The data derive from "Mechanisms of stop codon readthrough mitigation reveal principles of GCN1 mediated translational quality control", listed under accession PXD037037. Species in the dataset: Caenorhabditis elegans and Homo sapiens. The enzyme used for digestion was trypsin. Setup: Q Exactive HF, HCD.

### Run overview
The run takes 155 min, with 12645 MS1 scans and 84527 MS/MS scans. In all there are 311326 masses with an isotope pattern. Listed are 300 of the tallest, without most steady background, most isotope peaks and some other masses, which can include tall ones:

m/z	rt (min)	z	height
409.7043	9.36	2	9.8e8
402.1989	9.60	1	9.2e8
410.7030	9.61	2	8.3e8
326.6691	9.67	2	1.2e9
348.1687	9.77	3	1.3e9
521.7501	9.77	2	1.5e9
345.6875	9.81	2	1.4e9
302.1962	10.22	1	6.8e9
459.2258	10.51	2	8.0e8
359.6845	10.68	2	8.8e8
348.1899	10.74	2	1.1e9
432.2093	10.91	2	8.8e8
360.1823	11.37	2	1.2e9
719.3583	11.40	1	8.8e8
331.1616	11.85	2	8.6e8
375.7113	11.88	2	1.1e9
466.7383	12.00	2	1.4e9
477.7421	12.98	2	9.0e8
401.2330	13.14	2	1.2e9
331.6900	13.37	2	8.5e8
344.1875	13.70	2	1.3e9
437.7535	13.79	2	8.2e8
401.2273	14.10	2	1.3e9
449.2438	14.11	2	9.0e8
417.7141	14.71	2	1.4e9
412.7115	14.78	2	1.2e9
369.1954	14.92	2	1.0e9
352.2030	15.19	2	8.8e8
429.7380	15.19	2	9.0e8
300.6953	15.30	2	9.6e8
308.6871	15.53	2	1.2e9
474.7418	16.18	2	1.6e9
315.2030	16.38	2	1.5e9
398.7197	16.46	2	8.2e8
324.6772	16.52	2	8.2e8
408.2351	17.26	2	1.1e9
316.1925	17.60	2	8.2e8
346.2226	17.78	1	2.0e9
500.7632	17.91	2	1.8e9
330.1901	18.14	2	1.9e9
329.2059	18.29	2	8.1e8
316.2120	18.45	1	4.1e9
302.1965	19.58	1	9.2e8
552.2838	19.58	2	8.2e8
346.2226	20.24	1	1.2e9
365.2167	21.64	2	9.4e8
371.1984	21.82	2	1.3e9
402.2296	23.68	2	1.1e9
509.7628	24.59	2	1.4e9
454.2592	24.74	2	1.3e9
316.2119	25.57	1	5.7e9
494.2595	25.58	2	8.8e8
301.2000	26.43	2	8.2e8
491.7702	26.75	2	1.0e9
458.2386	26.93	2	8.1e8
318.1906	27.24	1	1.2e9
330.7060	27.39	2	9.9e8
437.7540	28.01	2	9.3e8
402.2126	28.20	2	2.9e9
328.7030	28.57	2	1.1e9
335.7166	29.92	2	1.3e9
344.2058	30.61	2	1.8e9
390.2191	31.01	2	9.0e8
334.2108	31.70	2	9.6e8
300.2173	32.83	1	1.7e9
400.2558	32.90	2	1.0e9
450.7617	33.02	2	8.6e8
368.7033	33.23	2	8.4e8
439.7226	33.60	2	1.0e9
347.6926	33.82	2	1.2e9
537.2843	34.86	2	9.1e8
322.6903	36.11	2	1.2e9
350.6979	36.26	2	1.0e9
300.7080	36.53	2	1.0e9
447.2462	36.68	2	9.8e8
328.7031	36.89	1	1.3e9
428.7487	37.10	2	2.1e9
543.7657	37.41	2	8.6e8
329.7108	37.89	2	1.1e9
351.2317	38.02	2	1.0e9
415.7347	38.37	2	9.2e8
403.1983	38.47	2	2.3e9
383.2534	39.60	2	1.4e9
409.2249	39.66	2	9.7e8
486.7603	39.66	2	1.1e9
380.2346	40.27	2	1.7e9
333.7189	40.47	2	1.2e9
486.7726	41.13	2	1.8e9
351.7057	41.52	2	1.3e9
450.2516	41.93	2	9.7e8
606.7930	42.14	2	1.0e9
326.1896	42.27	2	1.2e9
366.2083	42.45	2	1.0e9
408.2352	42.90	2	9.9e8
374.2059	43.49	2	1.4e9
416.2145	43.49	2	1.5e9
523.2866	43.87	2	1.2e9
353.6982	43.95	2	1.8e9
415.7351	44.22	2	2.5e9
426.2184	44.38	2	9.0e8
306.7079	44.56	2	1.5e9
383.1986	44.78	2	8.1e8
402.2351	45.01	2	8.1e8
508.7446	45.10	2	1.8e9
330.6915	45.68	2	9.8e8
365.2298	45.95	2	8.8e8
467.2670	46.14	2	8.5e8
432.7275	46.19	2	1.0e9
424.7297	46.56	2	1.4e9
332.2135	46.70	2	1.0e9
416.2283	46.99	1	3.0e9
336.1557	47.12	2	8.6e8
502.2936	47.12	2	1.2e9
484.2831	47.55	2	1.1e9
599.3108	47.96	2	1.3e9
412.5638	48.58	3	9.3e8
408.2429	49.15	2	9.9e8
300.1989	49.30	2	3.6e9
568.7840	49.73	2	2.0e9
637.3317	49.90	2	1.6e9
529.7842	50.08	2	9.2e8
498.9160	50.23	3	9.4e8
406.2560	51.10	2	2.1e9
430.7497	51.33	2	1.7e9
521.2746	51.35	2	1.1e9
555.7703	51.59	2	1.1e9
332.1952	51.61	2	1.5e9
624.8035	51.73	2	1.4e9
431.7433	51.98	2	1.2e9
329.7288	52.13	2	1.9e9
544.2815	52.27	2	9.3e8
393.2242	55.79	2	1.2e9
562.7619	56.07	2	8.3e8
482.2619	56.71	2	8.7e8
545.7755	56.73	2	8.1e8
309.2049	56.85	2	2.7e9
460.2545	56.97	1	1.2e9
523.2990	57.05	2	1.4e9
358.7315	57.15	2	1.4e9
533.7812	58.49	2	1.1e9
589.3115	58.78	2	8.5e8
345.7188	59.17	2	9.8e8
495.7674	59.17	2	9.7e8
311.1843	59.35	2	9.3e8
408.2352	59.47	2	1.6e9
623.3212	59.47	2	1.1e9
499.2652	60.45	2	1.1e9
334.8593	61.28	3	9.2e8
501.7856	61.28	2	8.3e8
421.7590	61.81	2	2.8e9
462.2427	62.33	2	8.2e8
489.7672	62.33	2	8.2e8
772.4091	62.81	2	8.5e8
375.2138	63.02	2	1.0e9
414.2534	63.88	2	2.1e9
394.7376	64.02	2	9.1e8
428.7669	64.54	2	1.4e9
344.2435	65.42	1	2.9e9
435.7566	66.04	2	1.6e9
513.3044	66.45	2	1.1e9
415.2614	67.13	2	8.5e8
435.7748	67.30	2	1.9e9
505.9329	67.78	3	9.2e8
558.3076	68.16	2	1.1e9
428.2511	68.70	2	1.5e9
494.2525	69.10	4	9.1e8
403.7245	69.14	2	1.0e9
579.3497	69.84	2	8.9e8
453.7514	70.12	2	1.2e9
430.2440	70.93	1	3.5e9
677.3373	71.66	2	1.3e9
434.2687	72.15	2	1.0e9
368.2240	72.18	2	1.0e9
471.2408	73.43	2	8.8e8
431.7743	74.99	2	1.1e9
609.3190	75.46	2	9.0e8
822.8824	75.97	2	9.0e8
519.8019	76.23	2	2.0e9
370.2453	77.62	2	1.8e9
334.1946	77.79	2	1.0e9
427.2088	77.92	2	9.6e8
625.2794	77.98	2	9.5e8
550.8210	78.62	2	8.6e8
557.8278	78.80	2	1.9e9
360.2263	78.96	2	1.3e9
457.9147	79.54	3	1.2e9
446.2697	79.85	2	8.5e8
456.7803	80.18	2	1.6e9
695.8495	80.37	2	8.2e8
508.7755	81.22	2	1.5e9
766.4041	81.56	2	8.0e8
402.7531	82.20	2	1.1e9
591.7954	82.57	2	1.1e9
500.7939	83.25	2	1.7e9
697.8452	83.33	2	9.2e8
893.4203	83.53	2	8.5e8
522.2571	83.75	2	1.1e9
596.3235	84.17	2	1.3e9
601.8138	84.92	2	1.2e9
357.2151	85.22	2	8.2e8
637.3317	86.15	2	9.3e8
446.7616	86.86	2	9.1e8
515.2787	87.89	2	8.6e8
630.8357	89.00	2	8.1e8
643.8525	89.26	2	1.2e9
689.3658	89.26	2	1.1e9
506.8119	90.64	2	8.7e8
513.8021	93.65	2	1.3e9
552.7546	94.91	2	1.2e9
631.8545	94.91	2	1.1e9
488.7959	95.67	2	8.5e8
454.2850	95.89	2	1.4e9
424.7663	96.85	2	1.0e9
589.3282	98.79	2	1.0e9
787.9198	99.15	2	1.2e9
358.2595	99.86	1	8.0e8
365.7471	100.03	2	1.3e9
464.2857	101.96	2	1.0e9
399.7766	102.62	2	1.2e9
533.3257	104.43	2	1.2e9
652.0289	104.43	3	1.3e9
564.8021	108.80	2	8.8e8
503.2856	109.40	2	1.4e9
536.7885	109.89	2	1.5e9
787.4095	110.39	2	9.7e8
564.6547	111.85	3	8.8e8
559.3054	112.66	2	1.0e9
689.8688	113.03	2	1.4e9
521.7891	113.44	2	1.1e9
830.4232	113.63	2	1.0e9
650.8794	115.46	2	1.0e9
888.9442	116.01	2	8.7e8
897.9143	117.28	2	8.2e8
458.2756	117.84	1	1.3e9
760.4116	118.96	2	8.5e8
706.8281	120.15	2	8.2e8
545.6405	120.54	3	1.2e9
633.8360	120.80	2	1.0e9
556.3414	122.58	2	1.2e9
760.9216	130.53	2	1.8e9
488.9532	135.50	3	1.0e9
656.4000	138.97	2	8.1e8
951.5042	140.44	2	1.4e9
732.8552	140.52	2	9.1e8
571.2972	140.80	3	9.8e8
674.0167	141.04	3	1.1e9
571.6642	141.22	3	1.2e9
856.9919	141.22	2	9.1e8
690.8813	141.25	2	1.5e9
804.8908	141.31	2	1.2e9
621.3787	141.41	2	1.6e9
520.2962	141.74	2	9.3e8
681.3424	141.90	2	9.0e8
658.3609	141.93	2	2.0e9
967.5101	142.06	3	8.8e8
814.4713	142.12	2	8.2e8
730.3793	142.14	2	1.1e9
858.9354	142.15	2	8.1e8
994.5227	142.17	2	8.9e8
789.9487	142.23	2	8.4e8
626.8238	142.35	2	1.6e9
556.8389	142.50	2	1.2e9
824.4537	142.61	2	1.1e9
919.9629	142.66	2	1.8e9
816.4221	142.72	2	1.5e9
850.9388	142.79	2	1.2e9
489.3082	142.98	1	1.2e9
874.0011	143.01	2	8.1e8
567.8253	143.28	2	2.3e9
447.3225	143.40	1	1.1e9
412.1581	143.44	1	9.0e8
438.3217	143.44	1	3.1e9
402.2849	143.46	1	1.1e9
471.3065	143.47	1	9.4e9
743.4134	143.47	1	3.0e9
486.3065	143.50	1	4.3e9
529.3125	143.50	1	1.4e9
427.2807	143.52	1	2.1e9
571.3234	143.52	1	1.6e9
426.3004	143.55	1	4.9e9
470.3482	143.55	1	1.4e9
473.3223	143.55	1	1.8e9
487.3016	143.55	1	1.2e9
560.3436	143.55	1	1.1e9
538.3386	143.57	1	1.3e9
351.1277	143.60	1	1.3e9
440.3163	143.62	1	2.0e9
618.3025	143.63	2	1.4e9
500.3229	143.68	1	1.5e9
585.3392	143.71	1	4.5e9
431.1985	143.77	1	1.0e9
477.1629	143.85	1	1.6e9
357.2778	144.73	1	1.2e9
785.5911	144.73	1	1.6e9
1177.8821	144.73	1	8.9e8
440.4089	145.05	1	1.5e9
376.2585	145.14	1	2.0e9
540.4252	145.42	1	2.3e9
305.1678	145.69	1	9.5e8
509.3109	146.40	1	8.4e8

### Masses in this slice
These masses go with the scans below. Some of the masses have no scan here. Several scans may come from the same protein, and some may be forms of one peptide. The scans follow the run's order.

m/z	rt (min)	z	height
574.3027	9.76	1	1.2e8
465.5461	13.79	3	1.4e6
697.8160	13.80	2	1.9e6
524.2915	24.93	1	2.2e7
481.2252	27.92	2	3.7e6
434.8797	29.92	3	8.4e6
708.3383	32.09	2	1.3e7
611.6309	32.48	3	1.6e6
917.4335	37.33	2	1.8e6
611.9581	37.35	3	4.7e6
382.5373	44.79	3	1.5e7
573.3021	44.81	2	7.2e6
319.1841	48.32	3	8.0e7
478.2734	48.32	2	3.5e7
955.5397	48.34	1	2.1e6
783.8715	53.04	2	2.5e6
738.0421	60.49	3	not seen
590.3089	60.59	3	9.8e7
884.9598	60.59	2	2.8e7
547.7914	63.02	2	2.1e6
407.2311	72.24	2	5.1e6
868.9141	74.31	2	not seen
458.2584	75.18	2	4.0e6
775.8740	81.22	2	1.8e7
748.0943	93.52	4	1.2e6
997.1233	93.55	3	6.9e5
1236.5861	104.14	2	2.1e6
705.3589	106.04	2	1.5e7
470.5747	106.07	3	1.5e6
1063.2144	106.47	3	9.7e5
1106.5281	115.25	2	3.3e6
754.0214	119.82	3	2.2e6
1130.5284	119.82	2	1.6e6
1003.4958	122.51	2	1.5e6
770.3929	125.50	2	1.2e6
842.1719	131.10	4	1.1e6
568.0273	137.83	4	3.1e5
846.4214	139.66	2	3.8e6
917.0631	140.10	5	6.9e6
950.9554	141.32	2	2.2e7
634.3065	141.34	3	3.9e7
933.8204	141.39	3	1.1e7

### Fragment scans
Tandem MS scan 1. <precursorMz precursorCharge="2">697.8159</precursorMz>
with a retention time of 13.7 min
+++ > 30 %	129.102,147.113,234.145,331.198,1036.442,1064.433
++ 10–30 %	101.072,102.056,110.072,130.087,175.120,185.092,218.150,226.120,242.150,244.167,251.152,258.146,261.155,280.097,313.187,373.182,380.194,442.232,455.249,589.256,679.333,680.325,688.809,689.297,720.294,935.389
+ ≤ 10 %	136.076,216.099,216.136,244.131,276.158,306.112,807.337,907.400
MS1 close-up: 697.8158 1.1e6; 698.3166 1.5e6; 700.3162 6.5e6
Rank 1: RTDSEMSQEPSK (0.99)
Fragment ions: 147.113 y1 | 234.145 y2 | 331.198 y3 | 373.182 b3 | 589.256 b5 | 720.294 b6 | 807.337 b7 | 935.389 b8 | 1064.433 b9 | 129.102 y1-18 | 130.087 y1-17 | 216.136 y2-18 | 313.187 y3-18 | 442.232 y4-18 | 907.400 a8 | 1036.442 a9 | 688.809 parent-18^2 | 689.297 parent-17^2 | 185.092 internal PS | 216.099 internal SQ | 101.072 Q immonium | 102.056 E immonium

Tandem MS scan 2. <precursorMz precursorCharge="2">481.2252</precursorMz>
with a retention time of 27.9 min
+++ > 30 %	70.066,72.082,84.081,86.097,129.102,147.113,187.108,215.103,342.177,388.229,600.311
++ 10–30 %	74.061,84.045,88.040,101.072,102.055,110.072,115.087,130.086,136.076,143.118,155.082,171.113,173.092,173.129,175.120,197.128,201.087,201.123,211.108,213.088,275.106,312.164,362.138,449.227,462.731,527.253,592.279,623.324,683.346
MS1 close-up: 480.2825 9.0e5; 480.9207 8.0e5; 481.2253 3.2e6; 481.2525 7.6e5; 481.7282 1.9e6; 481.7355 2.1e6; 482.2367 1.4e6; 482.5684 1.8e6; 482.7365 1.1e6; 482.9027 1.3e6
Rank 1: DVM[Oxidation]PDVNR (0.95)
Fragment ions: 175.120 y1 | 388.229 y3 | 600.311 y5 | 215.103 b2 | 362.138 b3 | 683.346 y6-64 | 88.040 a1 | 187.108 a2 | 449.227 parent-64^2 | 70.066 P immonium | 72.082 V immonium

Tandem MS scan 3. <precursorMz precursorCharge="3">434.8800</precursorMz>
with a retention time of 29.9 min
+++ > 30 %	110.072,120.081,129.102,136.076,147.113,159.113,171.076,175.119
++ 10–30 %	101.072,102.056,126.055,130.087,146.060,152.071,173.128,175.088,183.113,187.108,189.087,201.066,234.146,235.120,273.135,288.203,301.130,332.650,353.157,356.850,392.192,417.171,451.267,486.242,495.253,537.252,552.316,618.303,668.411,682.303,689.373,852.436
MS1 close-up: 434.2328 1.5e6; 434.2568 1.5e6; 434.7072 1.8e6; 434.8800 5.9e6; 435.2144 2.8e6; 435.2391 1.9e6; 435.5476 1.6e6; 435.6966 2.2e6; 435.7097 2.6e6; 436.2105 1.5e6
Rank 1: ESPHYHTYLR (0.99)
Fragment ions: 175.119 y1 | 288.203 y2 | 451.267 y3 | 552.316 y4 | 689.373 y5 | 852.436 y6 | 495.253 y7^2 | 486.242 y7-18^2 | 102.056 a1 | 189.087 a2 | 110.072 H immonium | 136.076 Y immonium

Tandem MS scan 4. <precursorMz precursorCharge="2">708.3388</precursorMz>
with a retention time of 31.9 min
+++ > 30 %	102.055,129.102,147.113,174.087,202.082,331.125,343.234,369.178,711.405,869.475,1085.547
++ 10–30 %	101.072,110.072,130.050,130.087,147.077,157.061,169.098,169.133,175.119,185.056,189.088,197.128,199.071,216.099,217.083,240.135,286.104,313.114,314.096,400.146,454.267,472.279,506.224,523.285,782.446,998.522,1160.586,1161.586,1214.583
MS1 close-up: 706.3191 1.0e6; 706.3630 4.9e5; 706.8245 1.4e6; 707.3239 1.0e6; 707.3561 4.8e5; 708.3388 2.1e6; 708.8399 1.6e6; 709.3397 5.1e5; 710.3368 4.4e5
Rank 1: NSESESAPAAEPVK (0.99)
Fragment ions: 147.113 y1 | 343.234 y3 | 472.279 y4 | 711.405 y7 | 782.446 y8 | 869.475 y9 | 998.522 y10 | 1085.547 y11 | 1214.583 y12 | 202.082 b2 | 331.125 b3 | 129.102 y1-18 | 130.087 y1-17 | 454.267 y4-18 | 185.056 b2-17 | 313.114 b3-18 | 314.096 b3-17 | 400.146 b4-18 | 174.087 a2 | 169.098 internal AP | 169.133 internal PV-28 | 189.088 internal SE-28 | 197.128 internal PV | 199.071 internal SE-18 | 217.083 internal SE | 240.135 internal APA | 369.178 internal PAAE | 102.055 E immonium

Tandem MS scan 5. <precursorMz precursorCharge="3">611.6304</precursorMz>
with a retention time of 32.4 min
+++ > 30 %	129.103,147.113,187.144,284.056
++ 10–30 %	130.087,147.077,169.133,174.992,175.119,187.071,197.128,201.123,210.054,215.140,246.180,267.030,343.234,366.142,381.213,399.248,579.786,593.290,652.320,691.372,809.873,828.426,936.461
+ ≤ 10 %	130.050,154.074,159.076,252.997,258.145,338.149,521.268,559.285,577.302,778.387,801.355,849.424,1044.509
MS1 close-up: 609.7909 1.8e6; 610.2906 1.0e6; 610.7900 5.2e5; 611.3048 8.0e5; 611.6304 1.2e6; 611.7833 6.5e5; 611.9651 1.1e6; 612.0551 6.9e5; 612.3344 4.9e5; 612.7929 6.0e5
Rank 1: TLSNNGTTTDHGITSASR (0.90)
Fragment ions: 175.119 y1 | 521.268 y5 | 691.372 y7 | 828.426 y8 | 1044.509 y10 | 652.320 y13^2 | 809.873 y16^2 | 215.140 b2 | 801.355 y16-17^2 | 197.128 b2-18 | 187.144 a2

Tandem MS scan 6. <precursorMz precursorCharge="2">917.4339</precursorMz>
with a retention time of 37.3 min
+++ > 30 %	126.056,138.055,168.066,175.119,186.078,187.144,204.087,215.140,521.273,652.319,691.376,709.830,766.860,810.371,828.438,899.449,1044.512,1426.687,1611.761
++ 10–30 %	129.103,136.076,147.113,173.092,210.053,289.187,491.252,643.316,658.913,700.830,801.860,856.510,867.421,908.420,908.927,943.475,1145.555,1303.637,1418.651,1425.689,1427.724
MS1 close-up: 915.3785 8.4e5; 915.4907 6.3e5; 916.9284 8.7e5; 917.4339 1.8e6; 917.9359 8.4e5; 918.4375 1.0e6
Against scan 5, the neutral mass is about 0.98 Da heavier. The peaks in common include that scan's b2, y1, y5, y7, y8, y10 and y13^2. Moved by the same mass, divided by the ion's charge: that scan's y16^2 to 810.371.
Rank 1: TLSNN[Deamidated]GTTTDHGITSASR (0.99)
Fragment ions: 175.119 y1 | 521.273 y5 | 691.376 y7 | 828.438 y8 | 943.475 y9 | 1044.512 y10 | 1145.555 y11 | 1303.637 y13 | 652.319 y13^2 | 1418.651 y14 | 709.830 y14^2 | 766.860 y15^2 | 810.371 y16^2 | 215.140 b2 | 643.316 y13-18^2 | 700.830 y14-18^2 | 801.860 y16-17^2 | 187.144 a2 | 908.420 parent-18^2 | 908.927 parent-17^2

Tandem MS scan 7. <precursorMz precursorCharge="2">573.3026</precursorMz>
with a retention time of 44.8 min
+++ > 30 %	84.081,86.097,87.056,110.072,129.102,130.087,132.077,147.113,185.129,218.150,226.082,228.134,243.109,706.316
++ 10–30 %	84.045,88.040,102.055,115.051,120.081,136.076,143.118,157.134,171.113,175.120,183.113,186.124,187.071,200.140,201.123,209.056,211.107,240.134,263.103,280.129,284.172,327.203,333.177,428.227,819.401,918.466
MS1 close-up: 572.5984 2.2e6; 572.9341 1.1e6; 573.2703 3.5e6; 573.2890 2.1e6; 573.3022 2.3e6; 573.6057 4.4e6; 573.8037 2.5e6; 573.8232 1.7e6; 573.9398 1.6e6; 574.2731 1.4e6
Rank 1: INVIYDGSHK (0.99)
Fragment ions: 147.113 y1 | 284.172 y2 | 428.227 y4 | 706.316 y6 | 819.401 y7 | 918.466 y8 | 228.134 b2 | 327.203 b3 | 129.102 y1-18 | 130.087 y1-17 | 211.107 b2-17 | 200.140 a2 | 84.081 K-17 immonium | 86.097 L/I immonium | 87.056 N immonium | 88.040 D immonium | 110.072 H immonium | 136.076 Y immonium

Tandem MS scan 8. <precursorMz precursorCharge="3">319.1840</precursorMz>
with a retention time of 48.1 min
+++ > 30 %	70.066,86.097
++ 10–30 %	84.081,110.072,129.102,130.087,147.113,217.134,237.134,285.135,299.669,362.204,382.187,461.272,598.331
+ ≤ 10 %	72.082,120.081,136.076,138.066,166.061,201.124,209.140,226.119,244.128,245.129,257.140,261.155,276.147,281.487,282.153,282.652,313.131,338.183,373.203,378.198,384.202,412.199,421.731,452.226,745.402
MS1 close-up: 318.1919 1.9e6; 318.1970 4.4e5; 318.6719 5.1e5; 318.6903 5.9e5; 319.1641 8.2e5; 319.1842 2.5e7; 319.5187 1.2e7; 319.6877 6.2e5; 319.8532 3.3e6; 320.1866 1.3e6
Rank 1: LPFHVTNK (0.99)
Fragment ions: 147.113 y1 | 261.155 y2 | 362.204 y3 | 461.272 y4 | 598.331 y5 | 299.669 y5^2 | 745.402 y6 | 373.203 y6^2 | 421.731 y7^2 | 281.487 y7^3 | 129.102 y1-18 | 130.087 y1-17 | 244.128 y2-17 | 201.124 internal VT | 209.140 internal HV-28 | 217.134 internal PF-28 | 237.134 internal HV | 245.129 internal PF | 257.140 internal FH-28 | 285.135 internal FH | 338.183 internal HVT | 382.187 internal PFH | 384.202 internal FHV | 452.226 internal HVTN | 70.066 P immonium | 72.082 V immonium | 84.081 K-17 immonium | 86.097 L/I immonium | 110.072 H immonium | 120.081 F immonium

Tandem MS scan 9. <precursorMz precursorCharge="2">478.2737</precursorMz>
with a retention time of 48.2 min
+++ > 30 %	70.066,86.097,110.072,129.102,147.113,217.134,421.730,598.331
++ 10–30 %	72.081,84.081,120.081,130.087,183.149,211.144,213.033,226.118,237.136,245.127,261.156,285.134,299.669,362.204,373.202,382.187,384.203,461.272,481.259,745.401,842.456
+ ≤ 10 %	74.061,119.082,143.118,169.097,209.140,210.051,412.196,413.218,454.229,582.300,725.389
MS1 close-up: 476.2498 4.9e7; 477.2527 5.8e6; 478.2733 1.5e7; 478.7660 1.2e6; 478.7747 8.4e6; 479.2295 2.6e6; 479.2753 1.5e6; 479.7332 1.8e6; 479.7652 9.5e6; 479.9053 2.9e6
The same neutral mass as scan 8, in a different charge state and at about the same time. Recurring here: that scan's y2, y3, y4, y5, y5^2, y6, y6^2 and y7^2.
Rank 1: LPFHVTNK (0.99)
Fragment ions: 147.113 y1 | 261.156 y2 | 362.204 y3 | 461.272 y4 | 598.331 y5 | 299.669 y5^2 | 745.401 y6 | 373.202 y6^2 | 842.456 y7 | 421.730 y7^2 | 211.144 b2 | 129.102 y1-18 | 130.087 y1-17 | 413.218 y7-17^2 | 183.149 a2 | 209.140 internal HV-28 | 217.134 internal PF-28 | 237.136 internal HV | 245.127 internal PF | 285.134 internal FH | 382.187 internal PFH | 384.203 internal FHV | 481.259 internal PFHV | 70.066 P immonium | 72.081 V immonium | 74.061 T immonium | 84.081 K-17 immonium | 86.097 L/I immonium | 110.072 H immonium | 120.081 F immonium

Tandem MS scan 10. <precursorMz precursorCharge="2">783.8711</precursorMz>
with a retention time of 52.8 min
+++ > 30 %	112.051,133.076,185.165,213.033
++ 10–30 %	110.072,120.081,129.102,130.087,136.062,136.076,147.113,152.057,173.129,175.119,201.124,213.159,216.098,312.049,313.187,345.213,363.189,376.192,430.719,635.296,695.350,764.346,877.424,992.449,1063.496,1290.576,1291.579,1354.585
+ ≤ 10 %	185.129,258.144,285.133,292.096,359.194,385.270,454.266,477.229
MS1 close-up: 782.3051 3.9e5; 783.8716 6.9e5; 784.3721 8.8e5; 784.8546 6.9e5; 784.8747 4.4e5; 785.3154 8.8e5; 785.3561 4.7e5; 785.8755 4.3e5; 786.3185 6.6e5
Rank 1: LVGSM[Oxidation]ADLESANSEK (0.99)
Fragment ions: 147.113 y1 | 363.189 y3 | 477.229 y4 | 635.296 y6 | 764.346 y7 | 877.424 y8 | 992.449 y9 | 1063.496 y10 | 1354.585 y13 | 213.159 b2 | 1291.579 b13 | 129.102 y1-18 | 130.087 y1-17 | 258.144 y2-18 | 1290.576 y13-64 | 185.165 a2 | 292.096 internal GSM[Oxidation]

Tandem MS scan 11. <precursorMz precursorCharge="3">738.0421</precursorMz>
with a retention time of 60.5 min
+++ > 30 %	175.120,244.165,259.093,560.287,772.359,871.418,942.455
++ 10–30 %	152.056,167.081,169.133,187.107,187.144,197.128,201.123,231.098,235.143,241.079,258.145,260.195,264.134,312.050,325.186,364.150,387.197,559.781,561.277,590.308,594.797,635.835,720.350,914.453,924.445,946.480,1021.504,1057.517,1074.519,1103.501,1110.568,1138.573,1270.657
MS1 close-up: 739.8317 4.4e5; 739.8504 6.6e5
Rank 1: EERVEEVAPVQEQVK[Carboxymethyl]EQK (0.35)
Fragment ions: 590.308 y4 | 946.480 y7 | 1270.657 y10 | 635.835 y10^2 | 259.093 b2 | 772.359 b6 | 871.418 b7 | 942.455 b8 | 1138.573 b10 | 258.145 y2-17 | 1057.517 y8-17 | 241.079 b2-18 | 924.445 b8-18 | 1021.504 b9-18 | 561.277 b10-17^2 | 231.098 a2 | 387.197 a3 | 914.453 a8 | 169.133 internal PV-28 | 197.128 internal PV | 325.186 internal PVQ

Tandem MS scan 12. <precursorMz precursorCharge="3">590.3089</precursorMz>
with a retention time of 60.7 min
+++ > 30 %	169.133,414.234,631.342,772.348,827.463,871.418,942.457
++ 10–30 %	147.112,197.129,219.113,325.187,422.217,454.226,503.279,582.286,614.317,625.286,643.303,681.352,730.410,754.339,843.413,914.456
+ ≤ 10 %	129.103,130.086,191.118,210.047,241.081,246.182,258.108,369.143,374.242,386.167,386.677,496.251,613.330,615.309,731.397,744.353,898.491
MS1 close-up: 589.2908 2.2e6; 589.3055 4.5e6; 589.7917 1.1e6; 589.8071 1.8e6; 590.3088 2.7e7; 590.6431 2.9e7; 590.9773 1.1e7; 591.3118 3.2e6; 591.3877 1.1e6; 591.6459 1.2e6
Rank 1: EERVEEVAPVQEQVK (0.99)
Fragment ions: 147.112 y1 | 246.182 y2 | 374.242 y3 | 503.279 y4 | 631.342 y5 | 730.410 y6 | 827.463 y7 | 414.234 y7^2 | 898.491 y8 | 643.303 b5 | 772.348 b6 | 386.677 b6^2 | 871.418 b7 | 942.457 b8 | 129.103 y1-18 | 130.086 y1-17 | 613.330 y5-18 | 614.317 y5-17 | 241.081 b2-18 | 496.251 b4-18 | 754.339 b6-18 | 615.309 a5 | 744.353 a6 | 914.456 a8 | 169.133 internal PV-28 | 197.129 internal PV | 258.108 internal QE | 325.187 internal PVQ | 386.167 internal QEQ | 582.286 internal PVQEQ | 681.352 internal PVQEQV

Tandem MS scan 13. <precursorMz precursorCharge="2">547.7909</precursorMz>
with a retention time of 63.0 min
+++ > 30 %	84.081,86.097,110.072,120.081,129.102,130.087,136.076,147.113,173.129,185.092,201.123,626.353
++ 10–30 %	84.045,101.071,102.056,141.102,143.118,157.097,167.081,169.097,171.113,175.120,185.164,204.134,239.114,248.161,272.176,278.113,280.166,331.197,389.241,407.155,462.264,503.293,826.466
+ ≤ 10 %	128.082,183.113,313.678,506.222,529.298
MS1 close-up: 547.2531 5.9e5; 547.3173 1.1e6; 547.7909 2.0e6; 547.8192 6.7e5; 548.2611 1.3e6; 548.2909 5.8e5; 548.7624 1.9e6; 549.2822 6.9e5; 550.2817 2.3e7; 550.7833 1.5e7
Rank 1: TVNYEVIEK (0.90)
Fragment ions: 147.113 y1 | 389.241 y3 | 201.123 b2 | 129.102 y1-18 | 130.087 y1-17 | 183.113 b2-18 | 173.129 a2 | 407.155 internal NYE | 506.222 internal VNYE | 84.045 E-18 immonium | 84.081 K-17 immonium | 86.097 L/I immonium | 102.056 E immonium | 136.076 Y immonium

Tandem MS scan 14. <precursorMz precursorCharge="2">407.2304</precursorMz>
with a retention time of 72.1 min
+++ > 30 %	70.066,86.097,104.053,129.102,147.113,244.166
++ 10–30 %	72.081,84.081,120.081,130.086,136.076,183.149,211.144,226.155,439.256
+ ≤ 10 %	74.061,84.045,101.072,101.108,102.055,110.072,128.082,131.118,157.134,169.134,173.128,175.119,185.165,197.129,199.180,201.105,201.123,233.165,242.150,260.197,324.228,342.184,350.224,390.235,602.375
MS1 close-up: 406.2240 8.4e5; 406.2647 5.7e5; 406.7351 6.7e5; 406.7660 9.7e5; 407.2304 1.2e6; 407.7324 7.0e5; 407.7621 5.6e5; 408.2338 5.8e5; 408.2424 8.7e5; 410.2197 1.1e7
Rank 1: MPLIDPK (0.85)
Fragment ions: 147.113 y1 | 244.166 y2 | 342.184 b3 | 129.102 y1-18 | 130.086 y1-17 | 226.155 y2-18 | 201.105 a2 | 183.149 internal PL-28 | 211.144 internal PL | 324.228 internal PLI | 439.256 internal PLID | 70.066 P immonium | 84.081 K-17 immonium | 86.097 L/I immonium | 101.108 K immonium | 104.053 M immonium

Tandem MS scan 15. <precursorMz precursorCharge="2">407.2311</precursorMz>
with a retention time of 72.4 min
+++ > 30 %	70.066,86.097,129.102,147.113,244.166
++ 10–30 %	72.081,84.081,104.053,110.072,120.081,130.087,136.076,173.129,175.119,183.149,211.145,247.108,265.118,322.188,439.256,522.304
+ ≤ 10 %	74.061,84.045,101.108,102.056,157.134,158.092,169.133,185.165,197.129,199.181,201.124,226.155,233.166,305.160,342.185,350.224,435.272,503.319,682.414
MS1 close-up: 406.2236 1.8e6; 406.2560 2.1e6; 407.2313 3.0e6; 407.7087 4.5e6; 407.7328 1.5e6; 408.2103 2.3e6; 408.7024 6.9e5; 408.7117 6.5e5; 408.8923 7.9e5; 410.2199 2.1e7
Same precursor as scan 14 and at about the same time. Recurring here: scan 14's b3, y1 and y2.
Rank 1: MPLIDPK (0.95)
Fragment ions: 147.113 y1 | 244.166 y2 | 682.414 y6 | 342.185 b3 | 129.102 y1-18 | 130.087 y1-17 | 226.155 y2-18 | 183.149 internal PL-28 | 211.145 internal PL | 439.256 internal PLID | 70.066 P immonium | 84.081 K-17 immonium | 86.097 L/I immonium | 101.108 K immonium | 104.053 M immonium

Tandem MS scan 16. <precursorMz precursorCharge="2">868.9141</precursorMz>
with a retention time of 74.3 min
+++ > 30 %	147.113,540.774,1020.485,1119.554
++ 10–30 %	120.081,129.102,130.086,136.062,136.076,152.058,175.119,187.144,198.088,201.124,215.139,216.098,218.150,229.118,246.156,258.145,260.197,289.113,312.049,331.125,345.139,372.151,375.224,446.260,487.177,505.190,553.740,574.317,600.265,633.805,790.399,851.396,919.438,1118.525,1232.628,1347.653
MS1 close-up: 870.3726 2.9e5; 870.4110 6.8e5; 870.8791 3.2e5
Rank 1: SSNTDLVTETDQAVEK (0.99)
Fragment ions: 147.113 y1 | 375.224 y3 | 446.260 y4 | 574.317 y5 | 790.399 y7 | 919.438 y8 | 1020.485 y9 | 1119.554 y10 | 1232.628 y11 | 1347.653 y12 | 289.113 b3 | 505.190 b5 | 129.102 y1-18 | 130.086 y1-17 | 258.145 y2-18 | 372.151 b4-18 | 487.177 b5-18 | 600.265 b6-18 | 198.088 internal NT-18 | 201.124 internal VT | 216.098 internal NT | 229.118 internal DL | 331.125 internal NTD | 345.139 internal TDQ

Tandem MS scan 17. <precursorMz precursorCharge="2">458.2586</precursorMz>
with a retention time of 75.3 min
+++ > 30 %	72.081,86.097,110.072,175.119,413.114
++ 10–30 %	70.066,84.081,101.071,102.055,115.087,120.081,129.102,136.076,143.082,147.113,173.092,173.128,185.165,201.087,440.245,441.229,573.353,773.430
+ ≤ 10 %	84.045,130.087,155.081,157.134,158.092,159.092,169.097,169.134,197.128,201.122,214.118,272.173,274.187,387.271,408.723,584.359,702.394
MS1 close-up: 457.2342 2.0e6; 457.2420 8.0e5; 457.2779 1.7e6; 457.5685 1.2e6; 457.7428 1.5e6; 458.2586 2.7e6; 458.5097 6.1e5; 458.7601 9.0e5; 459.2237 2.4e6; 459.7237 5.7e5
Rank 1: AAAEWIVR (0.99)
Fragment ions: 175.119 y1 | 274.187 y2 | 387.271 y3 | 573.353 y4 | 702.394 y5 | 773.430 y6 | 143.082 b2 | 214.118 b3 | 158.092 y1-17 | 115.087 a2 | 173.092 internal AE-28 | 201.087 internal AE | 72.081 V immonium | 84.045 E-18 immonium | 86.097 L/I immonium | 102.055 E immonium | 159.092 W immonium

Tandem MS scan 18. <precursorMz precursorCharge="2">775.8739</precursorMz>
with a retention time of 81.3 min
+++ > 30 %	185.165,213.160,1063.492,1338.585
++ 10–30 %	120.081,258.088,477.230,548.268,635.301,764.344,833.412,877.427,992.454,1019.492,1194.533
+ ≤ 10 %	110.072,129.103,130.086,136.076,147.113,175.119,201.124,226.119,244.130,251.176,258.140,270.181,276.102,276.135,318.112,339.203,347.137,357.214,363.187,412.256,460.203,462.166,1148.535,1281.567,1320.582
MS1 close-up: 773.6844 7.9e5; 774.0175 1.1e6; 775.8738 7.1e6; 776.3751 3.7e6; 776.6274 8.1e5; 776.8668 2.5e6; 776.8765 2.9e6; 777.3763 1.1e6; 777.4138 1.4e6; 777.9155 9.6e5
Relative to scan 10, this peptide measures about 15.99 Da lighter. Shared peaks include that scan's y1, y3, y4, y6, y7, y8, y9 and y10. Shifted by that mass: scan 10's y13 to 1338.585.
Rank 1: LVGSMADLESANSEK (0.99)
Fragment ions: 147.113 y1 | 363.187 y3 | 477.230 y4 | 548.268 y5 | 635.301 y6 | 764.344 y7 | 877.427 y8 | 992.454 y9 | 1063.492 y10 | 1194.533 y11 | 1281.567 y12 | 1338.585 y13 | 213.160 b2 | 270.181 b3 | 357.214 b4 | 129.103 y1-18 | 130.086 y1-17 | 460.203 y4-17 | 1320.582 y13-18 | 339.203 b4-18 | 185.165 a2 | 226.119 internal VGS-18 | 244.130 internal VGS | 276.102 internal GSM | 318.112 internal MAD | 347.137 internal GSMA
Probable co-eluting peptide: GAFQEWSQQESVR (2+, m/z 776.37): 175.119 y1 | 276.135 b3 | 833.412 y7 | 1019.492 y8 | 1148.535 y9

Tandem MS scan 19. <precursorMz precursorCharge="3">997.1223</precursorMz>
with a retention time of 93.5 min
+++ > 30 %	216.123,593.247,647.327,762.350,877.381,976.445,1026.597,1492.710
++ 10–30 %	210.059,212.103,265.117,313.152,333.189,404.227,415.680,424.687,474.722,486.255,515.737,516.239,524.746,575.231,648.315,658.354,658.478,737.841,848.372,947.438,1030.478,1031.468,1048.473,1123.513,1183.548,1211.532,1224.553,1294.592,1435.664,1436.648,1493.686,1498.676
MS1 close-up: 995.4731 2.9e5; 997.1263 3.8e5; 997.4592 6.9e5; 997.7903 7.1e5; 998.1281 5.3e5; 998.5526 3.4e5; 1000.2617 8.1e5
Rank 1: GHSSHSPSAVTYTGQGPNTFVN[Deamidated]DGWASAR (0.99)
Fragment ions: 333.189 y3 | 404.227 y4 | 647.327 y6 | 762.350 y7 | 877.381 y8 | 976.445 y9 | 1123.513 y10 | 1224.553 y11 | 1435.664 y13 | 1492.710 y14 | 593.247 b6 | 848.372 b9 | 424.687 b9^2 | 947.438 b10 | 1048.473 b11 | 524.746 b11^2 | 1211.532 b12 | 737.841 y14-18^2 | 575.231 b6-18 | 415.680 b9-18^2 | 1030.478 b11-18 | 515.737 b11-18^2 | 1294.592 b13-18 | 1183.548 a12 | 212.103 internal PN | 265.117 internal TY | 313.152 internal PNT | 516.239 b11-18^2+i

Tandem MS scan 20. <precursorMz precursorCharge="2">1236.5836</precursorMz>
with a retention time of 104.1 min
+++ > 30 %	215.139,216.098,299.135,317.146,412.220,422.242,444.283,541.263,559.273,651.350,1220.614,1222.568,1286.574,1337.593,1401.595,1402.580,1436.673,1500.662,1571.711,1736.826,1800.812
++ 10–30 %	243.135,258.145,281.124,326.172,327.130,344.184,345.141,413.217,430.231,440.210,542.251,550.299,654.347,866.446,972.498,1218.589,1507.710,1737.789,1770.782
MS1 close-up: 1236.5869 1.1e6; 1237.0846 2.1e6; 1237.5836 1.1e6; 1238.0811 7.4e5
Rank 1: NTTIEITQAVDGTDM[Oxidation]SQTQFQK (0.99)
Fragment ions: 422.242 y3 | 550.299 y4 | 651.350 y5 | 866.446 y7 | 1286.574 y11 | 1401.595 y12 | 1500.662 y13 | 1571.711 y14 | 1800.812 y16 | 216.098 b2 | 317.146 b3 | 430.231 b4 | 559.273 b5 | 972.498 b9 | 258.145 y2-17 | 1222.568 y11-64 | 1337.593 y12-64 | 1436.673 y13-64 | 1507.710 y14-64 | 299.135 b3-18 | 412.220 b4-18 | 541.263 b5-18 | 542.251 b5-17 | 654.347 b6-18 | 215.139 internal TI | 243.135 internal IE | 326.172 internal TIE-18 | 344.184 internal TIE

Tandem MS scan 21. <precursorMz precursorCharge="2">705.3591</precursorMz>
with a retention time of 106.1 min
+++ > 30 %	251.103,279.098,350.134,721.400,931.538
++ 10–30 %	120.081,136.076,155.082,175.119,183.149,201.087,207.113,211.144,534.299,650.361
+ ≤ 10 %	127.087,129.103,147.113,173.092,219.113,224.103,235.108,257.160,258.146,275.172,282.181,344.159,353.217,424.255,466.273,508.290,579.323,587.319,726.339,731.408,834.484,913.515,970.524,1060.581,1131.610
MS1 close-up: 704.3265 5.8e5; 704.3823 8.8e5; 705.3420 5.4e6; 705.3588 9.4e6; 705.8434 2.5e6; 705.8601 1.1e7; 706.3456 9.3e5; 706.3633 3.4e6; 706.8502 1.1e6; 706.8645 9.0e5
Rank 1: DYAEPIAAAYVAR (0.99)
Fragment ions: 175.119 y1 | 508.290 y4 | 579.323 y5 | 650.361 y6 | 721.400 y7 | 834.484 y8 | 931.538 y9 | 466.273 y9^2 | 1060.581 y10 | 1131.610 y11 | 279.098 b2 | 350.134 b3 | 251.103 a2 | 173.092 internal AE-28 | 183.149 internal PI-28 | 201.087 internal AE | 207.113 internal YA-28 | 211.144 internal PI | 235.108 internal YA | 282.181 internal PIA | 353.217 internal PIAA | 424.255 internal PIAAA | 587.319 internal PIAAAY | 136.076 Y immonium

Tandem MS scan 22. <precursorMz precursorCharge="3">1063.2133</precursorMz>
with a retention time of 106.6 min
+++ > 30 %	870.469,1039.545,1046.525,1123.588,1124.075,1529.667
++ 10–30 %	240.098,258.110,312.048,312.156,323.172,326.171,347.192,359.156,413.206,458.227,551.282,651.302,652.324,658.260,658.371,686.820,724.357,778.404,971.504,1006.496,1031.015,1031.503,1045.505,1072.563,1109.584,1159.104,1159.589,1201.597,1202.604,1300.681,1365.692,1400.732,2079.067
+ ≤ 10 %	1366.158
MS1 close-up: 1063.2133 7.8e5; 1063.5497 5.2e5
Rank 1: VTEQPVESAPAPPQVEQVVETTPPASENKK via the M+1 peak (0.90)
Fragment ions: 870.469 y8 | 971.504 y9 | 1072.563 y10 | 1201.597 y11 | 1300.681 y12 | 1039.545 y19^2 | 1123.588 y21^2 | 1159.104 y22^2 | 1202.604 y23^2 | 458.227 b4 | 1031.015 y19-17^2 | 312.156 b3-18 | 240.098 internal EQ-18 | 258.110 internal EQ | 323.172 internal PPQ | 326.171 internal PVE | 359.156 internal TEQ | 413.206 internal PVES | 551.282 internal PPQVE

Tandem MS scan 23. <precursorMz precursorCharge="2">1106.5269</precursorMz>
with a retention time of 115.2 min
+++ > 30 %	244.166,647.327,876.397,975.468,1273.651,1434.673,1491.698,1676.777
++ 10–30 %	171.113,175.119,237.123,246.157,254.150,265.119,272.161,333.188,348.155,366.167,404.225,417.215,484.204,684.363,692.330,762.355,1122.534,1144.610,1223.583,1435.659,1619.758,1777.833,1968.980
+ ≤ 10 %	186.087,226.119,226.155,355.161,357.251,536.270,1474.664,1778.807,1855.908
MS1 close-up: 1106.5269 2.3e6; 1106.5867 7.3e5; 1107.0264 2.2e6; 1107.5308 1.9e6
Relative to scan 19, this peptide measures about 777.31 Da lighter. Shared peaks include that scan's y3, y4, y6 and y7.
Rank 1: AVTYTGQGPNTFVNDGWASAR (0.99)
Fragment ions: 175.119 y1 | 246.157 y2 | 333.188 y3 | 404.225 y4 | 647.327 y6 | 762.355 y7 | 876.397 y8 | 975.468 y9 | 1122.534 y10 | 1223.583 y11 | 1434.673 y13 | 1491.698 y14 | 1619.758 y15 | 1676.777 y16 | 1777.833 y17 | 171.113 b2 | 272.161 b3 | 536.270 b5 | 1474.664 y14-17 | 254.150 b3-18 | 417.215 b4-18 | 244.166 a3 | 186.087 internal GQ | 237.123 internal TY-28 | 265.119 internal TY | 348.155 internal TYT-18 | 366.167 internal TYT

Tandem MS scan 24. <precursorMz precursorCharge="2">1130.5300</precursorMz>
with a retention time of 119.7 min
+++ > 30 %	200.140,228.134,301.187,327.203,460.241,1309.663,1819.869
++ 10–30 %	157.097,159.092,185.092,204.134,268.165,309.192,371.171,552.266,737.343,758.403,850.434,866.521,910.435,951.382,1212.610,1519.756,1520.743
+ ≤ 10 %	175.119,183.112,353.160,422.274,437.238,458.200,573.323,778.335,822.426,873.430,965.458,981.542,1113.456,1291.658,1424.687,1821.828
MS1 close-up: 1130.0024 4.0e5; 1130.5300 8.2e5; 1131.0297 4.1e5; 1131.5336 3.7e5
Rank 1: SPWSNTYDPPLEDGQLPSEK (0.99)
Fragment ions: 460.241 y4 | 573.323 y5 | 758.403 y7 | 873.430 y8 | 1212.610 y11 | 1309.663 y12 | 1424.687 y13 | 185.092 b2 | 371.171 b3 | 458.200 b4 | 951.382 b8 | 1291.658 y12-18 | 353.160 b3-18 | 157.097 a2 | 437.238 internal PPLE | 552.266 internal PPLED | 159.092 W immonium

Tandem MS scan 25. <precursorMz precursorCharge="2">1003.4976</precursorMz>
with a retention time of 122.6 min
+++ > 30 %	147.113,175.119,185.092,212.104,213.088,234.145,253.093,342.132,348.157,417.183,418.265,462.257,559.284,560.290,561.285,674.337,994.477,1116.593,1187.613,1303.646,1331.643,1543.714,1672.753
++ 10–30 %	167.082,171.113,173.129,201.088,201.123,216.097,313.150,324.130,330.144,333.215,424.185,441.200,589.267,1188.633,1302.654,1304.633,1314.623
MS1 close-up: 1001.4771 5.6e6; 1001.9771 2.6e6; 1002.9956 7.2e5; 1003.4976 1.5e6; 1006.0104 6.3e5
Rank 1: NPTEFNPDRFLPDEVSK via the M+1 peak (0.90)
Fragment ions: 147.113 y1 | 234.145 y2 | 333.215 y3 | 462.257 y4 | 674.337 y6 | 1302.654 y11 | 212.104 b2 | 313.150 b3 | 589.267 b5 | 1331.643 b11 | 1543.714 b13 | 1672.753 b14 | 1187.613 y10-18 | 424.185 b4-18 | 1314.623 b11-17 | 1303.646 a11 | 994.477 parent-17^2 | 185.092 internal PD-28 | 213.088 internal PD | 342.132 internal PDE | 441.200 internal PDEV

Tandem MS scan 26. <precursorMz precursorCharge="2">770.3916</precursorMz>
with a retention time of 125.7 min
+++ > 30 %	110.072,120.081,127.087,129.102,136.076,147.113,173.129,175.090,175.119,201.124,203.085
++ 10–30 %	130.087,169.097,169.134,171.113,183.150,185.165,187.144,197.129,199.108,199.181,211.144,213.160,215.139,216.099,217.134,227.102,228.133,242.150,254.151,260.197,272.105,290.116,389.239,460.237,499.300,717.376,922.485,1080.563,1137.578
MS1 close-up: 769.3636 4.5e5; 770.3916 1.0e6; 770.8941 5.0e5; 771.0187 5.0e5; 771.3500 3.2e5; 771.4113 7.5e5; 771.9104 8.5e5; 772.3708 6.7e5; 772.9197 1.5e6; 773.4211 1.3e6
Rank 1: AMSLSQDATFVELK (0.99)
Fragment ions: 147.113 y1 | 260.197 y2 | 389.239 y3 | 922.485 y8 | 1137.578 y10 | 203.085 b2 | 290.116 b3 | 129.102 y1-18 | 130.087 y1-17 | 272.105 b3-18 | 175.090 a2 | 120.081 F immonium

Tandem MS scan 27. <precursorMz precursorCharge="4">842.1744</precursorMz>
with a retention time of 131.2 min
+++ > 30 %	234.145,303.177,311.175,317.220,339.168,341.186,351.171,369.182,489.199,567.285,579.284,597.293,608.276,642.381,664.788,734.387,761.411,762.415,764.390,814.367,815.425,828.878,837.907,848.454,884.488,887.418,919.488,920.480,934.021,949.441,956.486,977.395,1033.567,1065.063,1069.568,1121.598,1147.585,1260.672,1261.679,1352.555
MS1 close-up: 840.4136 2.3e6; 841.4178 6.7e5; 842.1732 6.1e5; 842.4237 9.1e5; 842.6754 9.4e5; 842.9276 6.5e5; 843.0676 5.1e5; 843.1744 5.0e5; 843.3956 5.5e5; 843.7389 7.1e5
Rank 1: KPTADDSM[Oxidation]DFLDFVTAKPDRSEVAAPVEVAK (0.90)
Fragment ions: 317.220 y3 | 642.381 y6 | 734.387 y14^2 | 884.488 y17^2 | 934.021 y18^2 | 1065.063 y20^2 | 1121.598 y21^2 | 977.395 b9 | 489.199 b9^2 | 1352.555 b12 | 837.907 parent-17^4

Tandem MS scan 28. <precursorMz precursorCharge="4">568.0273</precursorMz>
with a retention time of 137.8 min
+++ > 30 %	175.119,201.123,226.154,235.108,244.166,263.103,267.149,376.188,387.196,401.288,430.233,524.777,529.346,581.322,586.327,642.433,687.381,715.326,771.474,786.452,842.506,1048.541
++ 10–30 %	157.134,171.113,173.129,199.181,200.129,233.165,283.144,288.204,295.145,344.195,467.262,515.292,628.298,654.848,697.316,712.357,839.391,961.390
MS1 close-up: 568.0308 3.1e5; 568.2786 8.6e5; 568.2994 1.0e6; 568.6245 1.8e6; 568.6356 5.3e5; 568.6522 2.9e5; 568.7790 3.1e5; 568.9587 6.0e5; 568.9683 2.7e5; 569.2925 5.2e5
Rank 1: KPTADDSMDFLDFVTAKPDR (0.99)
Fragment ions: 175.119 y1 | 387.196 y3 | 515.292 y4 | 586.327 y5 | 687.381 y6 | 344.195 y6^2 | 786.452 y7 | 467.262 y8^2 | 1048.541 y9 | 524.777 y9^2 | 581.322 y10^2 | 654.848 y11^2 | 712.357 y12^2 | 226.154 b2 | 628.298 b6 | 715.326 b7 | 961.390 b9 | 697.316 b7-18 | 173.129 internal VT-28 | 201.123 internal VT | 235.108 internal DF-28 | 263.103 internal DF | 376.188 internal DFL

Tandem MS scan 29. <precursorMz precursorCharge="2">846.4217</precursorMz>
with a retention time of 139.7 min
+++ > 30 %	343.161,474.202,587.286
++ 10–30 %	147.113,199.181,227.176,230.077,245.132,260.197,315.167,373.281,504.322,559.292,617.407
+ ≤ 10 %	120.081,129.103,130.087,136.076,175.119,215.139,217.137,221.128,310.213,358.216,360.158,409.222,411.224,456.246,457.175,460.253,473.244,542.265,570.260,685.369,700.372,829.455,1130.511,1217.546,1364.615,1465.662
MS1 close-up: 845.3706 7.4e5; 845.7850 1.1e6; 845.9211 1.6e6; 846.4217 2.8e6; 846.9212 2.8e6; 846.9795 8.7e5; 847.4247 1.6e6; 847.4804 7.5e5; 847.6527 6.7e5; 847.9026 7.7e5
Rank 1: IITFSNSEDYISFR (0.99)
Fragment ions: 175.119 y1 | 409.222 y3 | 685.369 y5 | 1130.511 y9 | 1217.546 y10 | 1364.615 y11 | 1465.662 y12 | 227.176 b2 | 310.213 b3-18 | 199.181 a2 | 120.081 F immonium | 136.076 Y immonium

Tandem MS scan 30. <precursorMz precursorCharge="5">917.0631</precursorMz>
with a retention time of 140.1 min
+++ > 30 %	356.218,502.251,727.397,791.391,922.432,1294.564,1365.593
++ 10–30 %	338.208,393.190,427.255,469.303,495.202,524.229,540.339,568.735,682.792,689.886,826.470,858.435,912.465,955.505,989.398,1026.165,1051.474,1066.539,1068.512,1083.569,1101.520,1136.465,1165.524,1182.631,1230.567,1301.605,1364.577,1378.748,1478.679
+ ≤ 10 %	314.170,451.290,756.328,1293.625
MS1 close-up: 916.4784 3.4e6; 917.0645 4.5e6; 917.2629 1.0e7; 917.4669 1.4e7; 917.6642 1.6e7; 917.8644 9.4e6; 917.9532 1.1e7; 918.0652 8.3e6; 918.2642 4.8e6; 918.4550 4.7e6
Rank 1: RPTADDSMDFLDFVTAKPEKPEQVVEEQPVVQEVPKPEEK (0.90)
Fragment ions: 502.251 y4 | 727.397 y6 | 826.470 y7 | 955.505 y8 | 1083.569 y9 | 1182.631 y10 | 1378.748 y12 | 689.886 y12^2 | 989.398 b9 | 495.202 b9^2 | 1136.465 b10 | 568.735 b10^2 | 1364.577 b12 | 682.792 b12^2 | 756.328 b13^2 | 1068.512 b28^3 | 1066.539 y9-17 | 1301.605 b23-17^2

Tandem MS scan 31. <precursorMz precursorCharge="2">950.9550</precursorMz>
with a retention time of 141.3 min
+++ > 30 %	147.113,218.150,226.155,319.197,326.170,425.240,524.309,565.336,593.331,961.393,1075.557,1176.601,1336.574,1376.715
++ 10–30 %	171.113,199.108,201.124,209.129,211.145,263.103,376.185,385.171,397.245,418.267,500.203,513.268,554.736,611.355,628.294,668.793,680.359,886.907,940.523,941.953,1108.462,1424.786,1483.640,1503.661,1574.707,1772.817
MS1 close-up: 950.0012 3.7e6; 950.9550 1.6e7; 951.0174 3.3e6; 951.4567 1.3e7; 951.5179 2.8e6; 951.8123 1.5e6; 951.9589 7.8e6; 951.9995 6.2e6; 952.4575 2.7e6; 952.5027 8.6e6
Against scan 28, this peptide measures about 368.18 Da lighter. Shared peaks include scan 28's b2, b6 and b9. Moved by the same mass: that scan's y4 to 147.113 (y1 here), y6 to 319.197 (y3 here), y7 to 418.267 (y4 here), y9 to 680.359 (y6 here).
Rank 1: KPTADDSMDFLDFVTAK (0.99)
Fragment ions: 147.113 y1 | 218.150 y2 | 319.197 y3 | 418.267 y4 | 565.336 y5 | 680.359 y6 | 940.523 y8 | 1503.661 y13 | 1574.707 y14 | 1772.817 y16 | 886.907 y16^2 | 226.155 b2 | 513.268 b5 | 628.294 b6 | 961.393 b9 | 1108.462 b10 | 554.736 b10^2 | 1336.574 b12 | 668.793 b12^2 | 1483.640 b13 | 201.124 y2-17 | 209.129 b2-17 | 941.953 parent-18^2 | 171.113 internal PT-28 | 199.108 internal PT | 263.103 internal DF | 376.185 internal DFL | 385.171 internal PTAD | 500.203 internal PTADD

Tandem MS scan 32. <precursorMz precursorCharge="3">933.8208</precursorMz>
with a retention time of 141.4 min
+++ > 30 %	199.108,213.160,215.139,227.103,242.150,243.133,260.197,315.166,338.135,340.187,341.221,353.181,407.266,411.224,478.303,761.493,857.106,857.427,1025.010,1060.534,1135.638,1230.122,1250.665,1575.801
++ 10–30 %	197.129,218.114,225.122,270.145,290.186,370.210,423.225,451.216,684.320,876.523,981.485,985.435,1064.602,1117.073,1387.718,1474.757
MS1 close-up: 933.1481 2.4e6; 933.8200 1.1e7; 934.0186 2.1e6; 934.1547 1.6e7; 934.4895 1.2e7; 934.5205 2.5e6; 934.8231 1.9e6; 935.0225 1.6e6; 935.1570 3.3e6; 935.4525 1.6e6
Rank 1: VIQPELASADTVTSHDASTN[Deamidated]GLIAFIK (0.99)
Fragment ions: 260.197 y2 | 407.266 y3 | 478.303 y4 | 761.493 y7 | 876.523 y8 | 1064.602 y10 | 1135.638 y11 | 1250.665 y12 | 1387.718 y13 | 1474.757 y14 | 1575.801 y15 | 981.485 y19^2 | 1025.010 y20^2 | 1060.534 y21^2 | 1117.073 y22^2 | 1230.122 y24^2 | 213.160 b2 | 341.221 b3 | 199.108 internal PE-28 | 215.139 internal EL-28 | 225.122 internal EL-18 | 227.103 internal PE | 242.150 internal IQ | 243.133 internal EL | 340.187 internal PEL | 411.224 internal PELA

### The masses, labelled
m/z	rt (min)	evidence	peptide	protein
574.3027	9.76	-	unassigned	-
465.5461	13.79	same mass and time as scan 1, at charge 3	RTDSEMSQEPSK	Nucleolar protein 16 (A0A4V0IJD5)
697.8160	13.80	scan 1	RTDSEMSQEPSK	Nucleolar protein 16 (A0A4V0IJD5)
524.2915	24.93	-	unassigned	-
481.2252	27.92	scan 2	DVM[Oxidation]PDVNR	gpi-1
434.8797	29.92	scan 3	ESPHYHTYLR	Nucleolar protein 16 (A0A4V0IJD5)
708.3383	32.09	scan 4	NSESESAPAAEPVK	Nucleolar protein 16 (A0A4V0IJD5)
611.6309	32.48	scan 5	TLSNNGTTTDHGITSASR	hpo-32
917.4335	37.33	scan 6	TLSNN[Deamidated]GTTTDHGITSASR	hpo-32
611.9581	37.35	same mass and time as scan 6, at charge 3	TLSNN[Deamidated]GTTTDHGITSASR	hpo-32
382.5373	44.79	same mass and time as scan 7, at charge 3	INVIYDGSHK	hpo-32
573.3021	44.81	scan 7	INVIYDGSHK	hpo-32
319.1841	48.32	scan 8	LPFHVTNK	cox-7c
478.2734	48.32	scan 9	LPFHVTNK	cox-7c
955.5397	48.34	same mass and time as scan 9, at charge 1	LPFHVTNK	cox-7c
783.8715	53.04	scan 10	LVGSM[Oxidation]ADLESANSEK	Si:ch211-1a19.3 (O18092)
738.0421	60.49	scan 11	EERVEEVAPVQEQVK[Carboxymethyl]EQK (only a guess)	Nucleolar protein 16 (A0A4V0IJD5), if the peptide is right
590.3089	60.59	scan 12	EERVEEVAPVQEQVK	Nucleolar protein 16 (A0A4V0IJD5)
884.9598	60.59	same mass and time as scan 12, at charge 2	EERVEEVAPVQEQVK	Nucleolar protein 16 (A0A4V0IJD5)
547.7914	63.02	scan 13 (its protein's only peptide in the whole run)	TVNYEVIEK	ifa-1 (rests on one peptide)
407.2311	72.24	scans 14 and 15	MPLIDPK	acs-7
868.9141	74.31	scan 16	SSNTDLVTETDQAVEK	ttx-7
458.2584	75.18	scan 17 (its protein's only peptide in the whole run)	AAAEWIVR	C05C8.1 (rests on one peptide)
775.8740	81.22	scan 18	LVGSMADLESANSEK	Si:ch211-1a19.3 (O18092)
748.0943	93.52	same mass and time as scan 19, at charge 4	GHSSHSPSAVTYTGQGPNTFVN[Deamidated]DGWASAR	cox-7c
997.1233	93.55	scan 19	GHSSHSPSAVTYTGQGPNTFVN[Deamidated]DGWASAR	cox-7c
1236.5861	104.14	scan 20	NTTIEITQAVDGTDM[Oxidation]SQTQFQK	Nucleolar protein 16 (A0A4V0IJD5)
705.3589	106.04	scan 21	DYAEPIAAAYVAR	cpg-1
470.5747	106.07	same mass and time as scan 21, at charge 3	DYAEPIAAAYVAR	cpg-1
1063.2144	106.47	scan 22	VTEQPVESAPAPPQVEQVVETTPPASENKK via the M+1 peak	Nucleolar protein 16 (A0A4V0IJD5)
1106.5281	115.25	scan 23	AVTYTGQGPNTFVNDGWASAR	cox-7c
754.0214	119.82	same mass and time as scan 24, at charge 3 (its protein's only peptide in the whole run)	SPWSNTYDPPLEDGQLPSEK	cap-2 (rests on one peptide)
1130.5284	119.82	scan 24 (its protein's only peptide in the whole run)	SPWSNTYDPPLEDGQLPSEK	cap-2 (rests on one peptide)
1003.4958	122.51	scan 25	NPTEFNPDRFLPDEVSK via the M+1 peak	cyp-29a2
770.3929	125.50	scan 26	AMSLSQDATFVELK	gpi-1
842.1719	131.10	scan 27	KPTADDSM[Oxidation]DFLDFVTAKPDRSEVAAPVEVAK	Nucleolar protein 16 (A0A4V0IJD5)
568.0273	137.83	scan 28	KPTADDSMDFLDFVTAKPDR	Nucleolar protein 16 (A0A4V0IJD5)
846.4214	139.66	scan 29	IITFSNSEDYISFR	ZK795.3
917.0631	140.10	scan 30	RPTADDSMDFLDFVTAKPEKPEQVVEEQPVVQEVPKPEEK	Nucleolar protein 16 (A0A4V0IJD5)
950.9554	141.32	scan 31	KPTADDSMDFLDFVTAK	Nucleolar protein 16 (A0A4V0IJD5)
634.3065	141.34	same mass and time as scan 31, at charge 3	KPTADDSMDFLDFVTAK	Nucleolar protein 16 (A0A4V0IJD5)
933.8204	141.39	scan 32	VIQPELASADTVTSHDASTN[Deamidated]GLIAFIK	gpi-1

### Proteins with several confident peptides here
- Scans 1, 3, 4, 12, 20, 22, 27, 28, 30 and 31: 10 peptides of Nucleolar protein 16 (CELE_F49E2.5, A0A4V0IJD5). These scans cover residues 392-421, 448-478, 535-549, 567-606, 782-793, 931-944, 1120-1141 and 1259-1268 of its 1285 residues. Scan 11 may belong here too.
- Scans 2, 26 and 32: 3 peptides of Glucose-6-phosphate isomerase (gpi-1, Q7K707). These scans cover residues 35-48, 151-158 and 557-583 of its 586 residues.
- Scans 5, 6 and 7: 2 peptides of Remorin_C domain-containing protein (hpo-32, P91017). These scans cover residues 18-27 and 188-205 of its 344 residues.
- Scans 8, 9, 19 and 23: 3 peptides of Cytochrome c oxidase polypeptide VIIc (cox-7c, O18687). These scans cover residues 17-53 of its 84 residues.